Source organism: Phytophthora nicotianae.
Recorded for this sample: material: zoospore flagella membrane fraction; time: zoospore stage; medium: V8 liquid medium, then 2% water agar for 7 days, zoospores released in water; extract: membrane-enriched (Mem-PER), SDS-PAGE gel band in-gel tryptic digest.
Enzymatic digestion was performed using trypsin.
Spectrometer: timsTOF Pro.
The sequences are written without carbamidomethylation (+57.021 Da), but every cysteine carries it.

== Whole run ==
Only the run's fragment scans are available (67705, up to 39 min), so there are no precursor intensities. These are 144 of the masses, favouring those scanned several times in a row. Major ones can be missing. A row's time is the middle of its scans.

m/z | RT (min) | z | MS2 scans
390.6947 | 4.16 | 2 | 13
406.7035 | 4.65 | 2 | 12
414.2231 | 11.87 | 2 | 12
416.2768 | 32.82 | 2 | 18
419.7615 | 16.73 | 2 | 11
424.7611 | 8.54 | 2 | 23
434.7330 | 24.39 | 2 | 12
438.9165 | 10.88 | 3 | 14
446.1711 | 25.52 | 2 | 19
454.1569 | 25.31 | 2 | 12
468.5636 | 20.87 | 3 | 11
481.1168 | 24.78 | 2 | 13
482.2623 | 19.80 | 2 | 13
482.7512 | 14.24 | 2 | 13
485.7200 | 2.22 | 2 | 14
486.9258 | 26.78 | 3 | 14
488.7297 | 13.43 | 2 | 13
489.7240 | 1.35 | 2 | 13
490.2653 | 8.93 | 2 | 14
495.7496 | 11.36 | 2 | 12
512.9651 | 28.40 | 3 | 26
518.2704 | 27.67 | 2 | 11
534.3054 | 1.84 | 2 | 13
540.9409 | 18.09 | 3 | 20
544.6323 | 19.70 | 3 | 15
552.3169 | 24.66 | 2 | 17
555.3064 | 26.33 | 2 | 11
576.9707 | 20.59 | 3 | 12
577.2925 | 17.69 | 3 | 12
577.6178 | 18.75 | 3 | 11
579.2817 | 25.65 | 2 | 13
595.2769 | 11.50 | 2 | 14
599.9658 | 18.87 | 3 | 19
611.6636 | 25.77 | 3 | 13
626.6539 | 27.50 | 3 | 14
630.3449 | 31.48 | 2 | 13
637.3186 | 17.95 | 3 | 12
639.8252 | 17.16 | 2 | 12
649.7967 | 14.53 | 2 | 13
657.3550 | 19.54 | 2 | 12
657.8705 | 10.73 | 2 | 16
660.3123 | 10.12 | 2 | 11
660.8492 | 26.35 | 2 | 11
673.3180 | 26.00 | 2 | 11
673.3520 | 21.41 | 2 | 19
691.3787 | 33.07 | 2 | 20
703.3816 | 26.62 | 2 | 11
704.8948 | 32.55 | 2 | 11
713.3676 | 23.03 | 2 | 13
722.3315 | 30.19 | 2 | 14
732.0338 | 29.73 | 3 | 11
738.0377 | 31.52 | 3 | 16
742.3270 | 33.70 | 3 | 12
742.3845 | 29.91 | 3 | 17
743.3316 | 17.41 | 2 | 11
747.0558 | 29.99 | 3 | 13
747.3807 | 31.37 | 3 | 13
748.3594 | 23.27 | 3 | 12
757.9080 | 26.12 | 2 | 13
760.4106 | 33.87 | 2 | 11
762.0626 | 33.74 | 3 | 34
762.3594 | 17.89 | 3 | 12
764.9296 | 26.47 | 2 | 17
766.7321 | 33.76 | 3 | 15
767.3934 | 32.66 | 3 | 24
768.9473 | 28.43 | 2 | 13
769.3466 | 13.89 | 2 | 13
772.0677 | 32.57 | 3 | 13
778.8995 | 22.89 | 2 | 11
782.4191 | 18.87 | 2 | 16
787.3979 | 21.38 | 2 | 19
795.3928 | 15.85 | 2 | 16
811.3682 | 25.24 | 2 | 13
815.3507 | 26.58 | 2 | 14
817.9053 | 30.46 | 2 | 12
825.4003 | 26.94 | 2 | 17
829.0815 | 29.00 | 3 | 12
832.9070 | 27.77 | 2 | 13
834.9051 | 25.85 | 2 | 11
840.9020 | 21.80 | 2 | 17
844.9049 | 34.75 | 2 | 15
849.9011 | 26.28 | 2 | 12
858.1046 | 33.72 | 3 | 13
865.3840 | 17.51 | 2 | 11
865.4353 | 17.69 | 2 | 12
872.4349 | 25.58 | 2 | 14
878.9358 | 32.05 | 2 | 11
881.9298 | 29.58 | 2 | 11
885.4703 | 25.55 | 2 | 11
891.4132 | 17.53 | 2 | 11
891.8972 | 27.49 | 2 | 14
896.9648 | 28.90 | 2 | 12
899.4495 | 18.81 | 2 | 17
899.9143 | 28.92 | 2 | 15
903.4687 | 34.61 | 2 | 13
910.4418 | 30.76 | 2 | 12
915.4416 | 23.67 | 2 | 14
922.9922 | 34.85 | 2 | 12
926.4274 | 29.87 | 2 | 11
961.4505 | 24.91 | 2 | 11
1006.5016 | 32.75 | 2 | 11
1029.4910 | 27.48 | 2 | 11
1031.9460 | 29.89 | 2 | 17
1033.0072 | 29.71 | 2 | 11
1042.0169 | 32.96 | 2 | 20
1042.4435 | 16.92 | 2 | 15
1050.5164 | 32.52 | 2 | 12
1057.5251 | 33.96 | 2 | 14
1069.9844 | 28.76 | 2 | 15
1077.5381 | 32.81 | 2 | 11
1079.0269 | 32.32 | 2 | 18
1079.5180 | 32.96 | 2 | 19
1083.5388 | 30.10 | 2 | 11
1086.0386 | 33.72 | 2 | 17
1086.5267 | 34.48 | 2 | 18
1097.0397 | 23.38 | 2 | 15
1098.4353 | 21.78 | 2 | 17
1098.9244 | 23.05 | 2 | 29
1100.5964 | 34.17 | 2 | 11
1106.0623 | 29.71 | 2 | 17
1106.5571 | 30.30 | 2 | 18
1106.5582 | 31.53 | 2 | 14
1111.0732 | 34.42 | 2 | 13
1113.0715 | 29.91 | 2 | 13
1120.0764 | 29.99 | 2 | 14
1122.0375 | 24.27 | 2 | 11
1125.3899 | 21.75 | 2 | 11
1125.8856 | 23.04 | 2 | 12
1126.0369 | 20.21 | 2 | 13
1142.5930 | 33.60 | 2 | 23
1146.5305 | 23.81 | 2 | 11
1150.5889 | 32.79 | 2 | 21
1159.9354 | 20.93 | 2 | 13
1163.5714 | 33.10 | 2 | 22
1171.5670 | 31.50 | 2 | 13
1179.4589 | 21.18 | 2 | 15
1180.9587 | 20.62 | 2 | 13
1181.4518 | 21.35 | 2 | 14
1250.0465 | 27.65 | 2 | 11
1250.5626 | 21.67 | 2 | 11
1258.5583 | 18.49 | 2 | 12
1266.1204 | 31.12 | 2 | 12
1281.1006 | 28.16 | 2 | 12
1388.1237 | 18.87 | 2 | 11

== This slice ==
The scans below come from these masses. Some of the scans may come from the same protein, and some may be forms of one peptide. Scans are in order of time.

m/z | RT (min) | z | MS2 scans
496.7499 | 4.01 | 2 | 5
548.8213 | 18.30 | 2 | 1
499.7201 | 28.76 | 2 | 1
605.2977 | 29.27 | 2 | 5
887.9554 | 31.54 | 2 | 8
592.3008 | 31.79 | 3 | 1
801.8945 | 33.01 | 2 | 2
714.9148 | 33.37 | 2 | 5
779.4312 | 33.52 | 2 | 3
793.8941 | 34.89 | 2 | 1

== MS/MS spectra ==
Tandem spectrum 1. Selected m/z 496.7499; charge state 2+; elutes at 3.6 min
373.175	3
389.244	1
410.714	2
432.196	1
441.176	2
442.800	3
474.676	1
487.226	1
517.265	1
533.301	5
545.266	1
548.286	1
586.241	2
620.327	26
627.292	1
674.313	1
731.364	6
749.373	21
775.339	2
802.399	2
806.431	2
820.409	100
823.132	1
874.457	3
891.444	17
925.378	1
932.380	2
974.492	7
Best hit: TAAESSGLEK [almost certain, 99%]
From: Actin-1 (L914_14321, W2IIE4)
Peak assignments: 389.244 (y3 +LEK), 533.301 (y5 +SG), 620.327 (y6 +S), 749.373 (y7 +E), 820.409 (y8 +A), 410.714 (y8^2), 891.444 (y9 +A), 373.175 (b4), 731.364 (y7-H2O), 802.399 (y8-H2O), 586.241 (b7-H2O)

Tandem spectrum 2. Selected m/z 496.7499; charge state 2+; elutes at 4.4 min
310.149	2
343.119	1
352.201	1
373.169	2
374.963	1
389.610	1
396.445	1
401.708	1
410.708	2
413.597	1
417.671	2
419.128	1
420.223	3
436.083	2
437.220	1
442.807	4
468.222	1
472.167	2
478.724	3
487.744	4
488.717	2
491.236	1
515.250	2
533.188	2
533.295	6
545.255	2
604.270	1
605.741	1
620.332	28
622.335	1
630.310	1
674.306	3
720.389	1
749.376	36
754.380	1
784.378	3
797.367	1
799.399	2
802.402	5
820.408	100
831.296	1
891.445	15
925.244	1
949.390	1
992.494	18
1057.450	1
The same precursor as scan 1. Shared peaks include scan 1's b4, y5, y6, y7, y8, y8^2 and y9.
Best hit: TAAESSGLEK [almost certain, 99%]
From: Actin-1 (L914_14321, W2IIE4)
Peak assignments: 533.295 (y5), 620.332 (y6 +S), 749.376 (y7 +E), 820.408 (y8 +A), 410.708 (y8^2), 891.445 (y9 +A), 373.169 (b4), 802.402 (y8-H2O), 437.220 (y9-H2O^2), 487.744 (prec-H2O^2), 992.494 (prec)

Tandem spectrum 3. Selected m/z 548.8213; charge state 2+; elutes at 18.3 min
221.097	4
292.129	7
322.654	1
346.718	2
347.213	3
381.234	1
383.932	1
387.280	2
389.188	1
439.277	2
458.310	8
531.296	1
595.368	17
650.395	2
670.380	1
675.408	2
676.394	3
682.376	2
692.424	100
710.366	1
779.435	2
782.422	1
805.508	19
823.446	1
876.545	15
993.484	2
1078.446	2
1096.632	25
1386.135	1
Best hit: GYALPHAIVR [almost certain, 99%]
From: Actin-1 (L914_14321, W2IIE4)
Peak assignments: 458.310 (y4), 595.368 (y5 +H), 692.424 (y6 +P), 346.718 (y6^2), 805.508 (y7 +L), 876.545 (y8 +A), 292.129 (b3 +GYA), 710.366 (b7), 823.446 (b8 +I), 1096.632 (prec)

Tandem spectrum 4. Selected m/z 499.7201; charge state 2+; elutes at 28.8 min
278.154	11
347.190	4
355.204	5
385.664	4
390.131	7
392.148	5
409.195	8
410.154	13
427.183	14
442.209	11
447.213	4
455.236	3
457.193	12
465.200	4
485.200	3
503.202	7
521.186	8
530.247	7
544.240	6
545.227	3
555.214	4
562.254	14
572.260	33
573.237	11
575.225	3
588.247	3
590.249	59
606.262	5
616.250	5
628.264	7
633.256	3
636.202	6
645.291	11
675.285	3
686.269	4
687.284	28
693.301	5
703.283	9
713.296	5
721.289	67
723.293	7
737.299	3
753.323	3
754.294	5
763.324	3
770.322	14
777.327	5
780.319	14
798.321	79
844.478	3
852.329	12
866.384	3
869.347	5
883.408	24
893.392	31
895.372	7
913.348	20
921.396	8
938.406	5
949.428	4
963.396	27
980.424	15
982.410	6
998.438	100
Best hit: DLT[Dehydrated]DYMMK [highly likely, 90%]
From: Actin-1 (L914_14321, W2IIE4)
Peak assignments: 278.154 (y2 +MK), 409.195 (y3 +M), 572.260 (y4 +Y), 687.284 (y5 +D), 770.322 (y6 +T[Dehydrated]), 385.664 (y6^2), 883.408 (y7 +L), 442.209 (y7^2), 427.183 (b4), 590.249 (b5 +Y), 721.289 (b6 +M), 852.329 (b7 +M), 866.384 (y7-NH3), 703.283 (b6-H2O), 562.254 (a5), 998.438 (prec)

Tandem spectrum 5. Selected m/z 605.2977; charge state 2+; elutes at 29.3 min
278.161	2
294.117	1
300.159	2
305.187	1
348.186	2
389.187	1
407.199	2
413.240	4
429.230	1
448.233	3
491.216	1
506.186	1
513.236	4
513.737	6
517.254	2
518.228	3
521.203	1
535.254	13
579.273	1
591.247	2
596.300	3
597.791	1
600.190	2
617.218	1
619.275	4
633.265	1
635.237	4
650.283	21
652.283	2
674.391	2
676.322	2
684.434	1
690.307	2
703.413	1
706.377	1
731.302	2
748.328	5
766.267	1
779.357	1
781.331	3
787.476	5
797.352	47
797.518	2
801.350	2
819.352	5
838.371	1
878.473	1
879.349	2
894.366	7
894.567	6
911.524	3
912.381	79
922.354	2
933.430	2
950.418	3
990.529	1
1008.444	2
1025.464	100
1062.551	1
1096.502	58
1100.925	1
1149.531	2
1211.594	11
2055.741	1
Best hit: IALDFDQEMK [almost certain, 99%]
From: Actin-1 (L914_14321, W2IIE4)
Peak assignments: 407.199 (y3 +EMK), 535.254 (y4 +Q), 650.283 (y5 +D), 797.352 (y6 +F), 912.381 (y7 +D), 1025.464 (y8 +L), 513.236 (y8^2), 1096.502 (y9 +A), 413.240 (b4), 389.187 (y3-H2O), 518.228 (y4-NH3), 894.366 (y7-H2O), 1008.444 (y8-NH3), 300.159 (internal ALD), 491.216 (internal LDFD), 506.186 (internal DFDQ)

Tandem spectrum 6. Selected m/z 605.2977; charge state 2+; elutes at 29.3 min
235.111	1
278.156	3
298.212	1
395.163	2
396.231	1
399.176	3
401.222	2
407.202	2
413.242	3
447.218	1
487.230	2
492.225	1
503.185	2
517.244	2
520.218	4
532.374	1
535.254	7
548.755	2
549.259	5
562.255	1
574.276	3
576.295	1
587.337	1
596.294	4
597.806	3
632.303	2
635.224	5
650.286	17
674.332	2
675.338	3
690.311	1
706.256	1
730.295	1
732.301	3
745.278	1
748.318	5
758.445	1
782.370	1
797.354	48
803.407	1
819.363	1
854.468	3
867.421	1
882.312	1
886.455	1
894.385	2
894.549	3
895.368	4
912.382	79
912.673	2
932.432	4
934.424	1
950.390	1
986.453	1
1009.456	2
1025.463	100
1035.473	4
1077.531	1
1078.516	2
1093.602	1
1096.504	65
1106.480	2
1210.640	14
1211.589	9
Same precursor as scan 5 and at about the same time. Recurring here: scan 5's b4, y3, y4, y5, y6, y7, y8 and y9.
Best hit: IALDFDQEMK [almost certain, 99%]
From: Actin-1 (L914_14321, W2IIE4)
Peak assignments: 278.156 (y2 +MK), 407.202 (y3 +E), 535.254 (y4 +Q), 650.286 (y5 +D), 797.354 (y6 +F), 399.176 (y6^2), 912.382 (y7 +D), 1025.463 (y8 +L), 1096.504 (y9 +A), 548.755 (y9^2), 298.212 (b3 +IAL), 413.242 (b4 +D), 675.338 (b6 +FD), 803.407 (b7 +Q), 932.432 (b8 +E), 517.244 (y4-H2O), 894.385 (y7-H2O), 895.368 (y7-NH3), 596.294 (prec-H2O^2)

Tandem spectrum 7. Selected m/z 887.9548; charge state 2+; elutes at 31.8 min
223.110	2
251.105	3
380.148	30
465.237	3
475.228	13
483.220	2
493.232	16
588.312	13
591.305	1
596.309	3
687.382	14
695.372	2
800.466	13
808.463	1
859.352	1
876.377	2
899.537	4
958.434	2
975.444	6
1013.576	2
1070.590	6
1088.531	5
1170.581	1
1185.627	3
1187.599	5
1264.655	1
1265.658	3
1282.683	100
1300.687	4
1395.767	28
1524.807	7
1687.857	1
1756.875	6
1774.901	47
Best hit: SYELPDGNVIVIGNER [almost certain, 99%]
From: Actin-1 (L914_14321, W2IIE4)
Peak assignments: 475.228 (y4), 588.312 (y5 +I), 687.382 (y6 +V), 800.466 (y7 +I), 899.537 (y8 +V), 1013.576 (y9 +N), 1070.590 (y10 +G), 1185.627 (y11 +D), 1282.683 (y12 +P), 1395.767 (y13 +L), 1524.807 (y14 +E), 251.105 (b2 +SY), 380.148 (b3 +E), 493.232 (b4 +L), 876.377 (b8), 975.444 (b9 +V), 1088.531 (b10 +I), 1187.599 (b11 +V), 1300.687 (b12 +I), 1265.658 (y12-NH3), 859.352 (b8-NH3), 1170.581 (b11-NH3), 223.110 (a2), 465.237 (a4), 1774.901 (prec), 483.220 (internal PDGNV), 596.309 (internal PDGNVI)

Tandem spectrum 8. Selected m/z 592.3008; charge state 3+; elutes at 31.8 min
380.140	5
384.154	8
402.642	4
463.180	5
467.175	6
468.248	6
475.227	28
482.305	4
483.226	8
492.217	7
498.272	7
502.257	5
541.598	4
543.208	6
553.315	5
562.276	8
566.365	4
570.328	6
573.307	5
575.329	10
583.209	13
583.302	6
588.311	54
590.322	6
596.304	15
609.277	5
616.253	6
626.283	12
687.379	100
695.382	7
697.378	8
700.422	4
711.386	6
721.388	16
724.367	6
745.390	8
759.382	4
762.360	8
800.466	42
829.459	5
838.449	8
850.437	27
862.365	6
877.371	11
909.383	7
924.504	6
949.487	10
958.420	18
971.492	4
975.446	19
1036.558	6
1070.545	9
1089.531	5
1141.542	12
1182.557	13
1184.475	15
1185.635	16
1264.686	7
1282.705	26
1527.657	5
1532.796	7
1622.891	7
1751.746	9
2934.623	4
The same neutral mass as scan 7, in a different charge state and at about the same time. Recurring here: that scan's b3, b9, y4, y5, y6, y7 and y11.
Best hit: SYELPDGNVIVIGNER [highly likely, 90%]
From: Actin-1 (L914_14321, W2IIE4)
Peak assignments: 475.227 (y4), 588.311 (y5 +I), 687.379 (y6 +V), 800.466 (y7 +I), 1185.635 (y11), 380.140 (b3 +SYE), 975.446 (b9), 958.420 (b9-NH3), 384.154 (internal PDGN), 596.304 (internal PDGNVI)

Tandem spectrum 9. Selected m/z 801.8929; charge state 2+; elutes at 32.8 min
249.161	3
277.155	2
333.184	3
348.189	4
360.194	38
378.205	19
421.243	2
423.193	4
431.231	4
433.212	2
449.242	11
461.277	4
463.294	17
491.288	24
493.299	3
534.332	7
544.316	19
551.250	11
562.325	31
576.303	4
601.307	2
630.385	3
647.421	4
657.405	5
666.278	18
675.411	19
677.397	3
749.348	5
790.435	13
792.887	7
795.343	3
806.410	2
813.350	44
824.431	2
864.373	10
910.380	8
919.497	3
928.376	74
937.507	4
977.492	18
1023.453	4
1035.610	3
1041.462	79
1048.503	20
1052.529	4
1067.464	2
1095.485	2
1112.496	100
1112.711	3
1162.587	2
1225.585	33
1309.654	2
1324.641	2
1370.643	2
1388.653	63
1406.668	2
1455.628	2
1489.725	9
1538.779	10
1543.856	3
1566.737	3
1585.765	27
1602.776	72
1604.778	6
Best hit: LTYIALDFDQEM[Oxidation]K [almost certain, 99%]
From: Actin-1 (L914_14321, W2IIE4)
Peak assignments: 423.193 (y3 +EM[Oxidation]K), 551.250 (y4 +Q), 666.278 (y5 +D), 813.350 (y6 +F), 928.376 (y7 +D), 1041.462 (y8 +L), 1112.496 (y9 +A), 1225.585 (y10 +I), 1388.653 (y11 +Y), 378.205 (b3 +LTY), 491.288 (b4 +I), 562.325 (b5 +A), 675.411 (b6 +L), 790.435 (b7 +D), 937.507 (b8 +F), 1052.529 (b9 +D), 749.348 (y6-CH4SO), 795.343 (y6-H2O), 864.373 (y7-CH4SO), 1023.453 (y8-H2O), 1048.503 (y9-CH4SO), 1095.485 (y9-NH3), 1324.641 (y11-CH4SO), 1370.643 (y11-H2O), 360.194 (b3-H2O), 544.316 (b5-H2O), 657.405 (b6-H2O), 919.497 (b8-H2O), 1162.587 (b10-H2O), 463.294 (a4), 534.332 (a5), 792.887 (prec-H2O^2), 1602.776 (prec), 249.161 (internal YI-CO), 277.155 (internal YI), 449.242 (internal TYIA), 461.277 (internal YIAL)

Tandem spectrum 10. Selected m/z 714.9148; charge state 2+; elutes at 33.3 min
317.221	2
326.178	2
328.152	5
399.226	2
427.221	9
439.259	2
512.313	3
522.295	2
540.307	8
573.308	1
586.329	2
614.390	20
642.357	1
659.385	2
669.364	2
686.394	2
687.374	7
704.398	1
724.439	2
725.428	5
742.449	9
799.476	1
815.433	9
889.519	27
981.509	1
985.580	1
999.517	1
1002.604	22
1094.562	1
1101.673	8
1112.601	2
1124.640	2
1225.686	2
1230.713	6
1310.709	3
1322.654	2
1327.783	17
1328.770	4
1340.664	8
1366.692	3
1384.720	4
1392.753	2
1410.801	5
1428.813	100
Best hit: TPEVLFQPSLIGK [almost certain, 99%]
From: Actin-1 (L914_14321, W2IIE4)
Peak assignments: 317.221 (y3 +IGK), 614.390 (y6 +PSL), 742.449 (y7 +Q), 889.519 (y8 +F), 1002.604 (y9 +L), 1101.673 (y10 +V), 1230.713 (y11 +E), 328.152 (b3 +TPE), 427.221 (b4 +V), 540.307 (b5 +L), 687.374 (b6 +F), 815.433 (b7 +Q), 999.517 (b9 +PS), 1112.601 (b10 +L), 1225.686 (b11 +I), 724.439 (y7-H2O), 725.428 (y7-NH3), 985.580 (y9-NH3), 522.295 (b5-H2O), 669.364 (b6-H2O), 981.509 (b9-H2O), 399.226 (a4), 512.313 (a5), 1428.813 (prec), 439.259 (internal PEVL), 586.329 (internal PEVLF)

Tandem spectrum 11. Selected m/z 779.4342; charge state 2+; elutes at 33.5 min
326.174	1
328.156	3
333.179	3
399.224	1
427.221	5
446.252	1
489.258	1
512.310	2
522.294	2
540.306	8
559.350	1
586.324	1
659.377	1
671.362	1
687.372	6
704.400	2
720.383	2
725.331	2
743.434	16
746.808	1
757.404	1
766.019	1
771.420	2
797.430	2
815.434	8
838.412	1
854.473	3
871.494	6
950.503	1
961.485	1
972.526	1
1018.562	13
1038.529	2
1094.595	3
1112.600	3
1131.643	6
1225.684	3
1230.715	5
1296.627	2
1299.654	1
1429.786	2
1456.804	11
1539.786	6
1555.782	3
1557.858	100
Compared with scan 10, the neutral mass is about 129.04 Da heavier. Recurring here: that scan's b3, b4, b5, b6, b7, b10 and b11. Shifted by that mass: scan 10's y6 to 743.434 (y7 here), y7 to 871.494 (y8 here), y8 to 1018.562 (y9 here), y9 to 1131.643 (y10 here), y10 to 1230.715 (y11 here).
Best hit: TPEVLFQPSLIGKE [almost certain, 99%]
From: Actin-1 (L914_14321, W2IIE4)
Peak assignments: 333.179 (y3 +GKE), 559.350 (y5 +LI), 743.434 (y7 +PS), 871.494 (y8 +Q), 1018.562 (y9 +F), 1131.643 (y10 +L), 1230.715 (y11 +V), 1456.804 (y13 +PE), 328.156 (b3 +TPE), 427.221 (b4 +V), 540.306 (b5 +L), 687.372 (b6 +F), 815.434 (b7 +Q), 1112.600 (b10 +PSL), 1225.684 (b11 +I), 854.473 (y8-NH3), 522.294 (b5-H2O), 797.430 (b7-H2O), 1094.595 (b10-H2O), 399.224 (a4), 512.310 (a5), 659.377 (a6), 1557.858 (prec), 326.174 (internal PEV), 586.324 (internal PEVLF)

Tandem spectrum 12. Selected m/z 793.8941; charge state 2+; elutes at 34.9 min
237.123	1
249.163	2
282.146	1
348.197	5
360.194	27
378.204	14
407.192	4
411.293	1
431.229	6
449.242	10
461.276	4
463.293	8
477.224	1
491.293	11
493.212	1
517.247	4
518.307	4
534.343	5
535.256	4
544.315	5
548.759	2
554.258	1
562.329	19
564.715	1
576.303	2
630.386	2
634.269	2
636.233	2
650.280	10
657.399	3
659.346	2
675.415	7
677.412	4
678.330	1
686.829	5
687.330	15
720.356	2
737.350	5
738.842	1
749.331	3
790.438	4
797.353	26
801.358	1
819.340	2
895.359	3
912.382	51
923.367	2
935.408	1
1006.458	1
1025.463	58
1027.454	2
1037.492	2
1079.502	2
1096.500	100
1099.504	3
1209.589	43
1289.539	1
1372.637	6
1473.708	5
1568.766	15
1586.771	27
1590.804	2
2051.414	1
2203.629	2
Relative to scan 9, this peptide measures about 16.00 Da lighter. Shared peaks include that scan's b3, b4, b5, b6 and b7. Moved by the same mass: scan 9's y3 to 407.192, y4 to 535.256, y5 to 650.280, y6 to 797.353, y7 to 912.382.
Best hit: LTYIALDFDQEMK [almost certain, 99%]
From: Actin-1 (L914_14321, W2IIE4)
Peak assignments: 407.192 (y3 +EMK), 535.256 (y4 +Q), 650.280 (y5 +D), 797.353 (y6 +F), 912.382 (y7 +D), 1025.463 (y8 +L), 1096.500 (y9 +A), 548.759 (y9^2), 1209.589 (y10 +I), 1372.637 (y11 +Y), 686.829 (y11^2), 1473.708 (y12 +T), 737.350 (y12^2), 378.204 (b3 +LTY), 491.293 (b4 +I), 562.329 (b5 +A), 675.415 (b6 +L), 790.438 (b7 +D), 517.247 (y4-H2O), 895.359 (y7-NH3), 360.194 (b3-H2O), 544.315 (b5-H2O), 657.399 (b6-H2O), 463.293 (a4), 449.242 (internal TYIA), 461.276 (internal YIAL)

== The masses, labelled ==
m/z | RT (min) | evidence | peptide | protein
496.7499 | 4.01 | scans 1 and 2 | TAAESSGLEK | Actin-1 (W2IIE4)
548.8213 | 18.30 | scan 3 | GYALPHAIVR | Actin-1 (W2IIE4)
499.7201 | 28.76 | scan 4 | DLT[Dehydrated]DYMMK | Actin-1 (W2IIE4)
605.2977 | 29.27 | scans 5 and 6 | IALDFDQEMK | Actin-1 (W2IIE4)
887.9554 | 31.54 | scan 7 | SYELPDGNVIVIGNER | Actin-1 (W2IIE4)
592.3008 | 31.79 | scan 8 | SYELPDGNVIVIGNER | Actin-1 (W2IIE4)
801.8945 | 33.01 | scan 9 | LTYIALDFDQEM[Oxidation]K | Actin-1 (W2IIE4)
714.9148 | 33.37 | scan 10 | TPEVLFQPSLIGK | Actin-1 (W2IIE4)
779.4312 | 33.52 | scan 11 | TPEVLFQPSLIGKE | Actin-1 (W2IIE4)
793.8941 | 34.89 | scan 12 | LTYIALDFDQEMK | Actin-1 (W2IIE4)

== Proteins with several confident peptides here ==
- Scans 1, 2, 3, 4, 5, 6, 7, 8, 9, 10, 11 and 12: 8 peptides of Actin-1 (L914_14321, W2IIE4). These scans cover residues 169-178, 185-192, 217-255 and 258-271 of its 376 residues.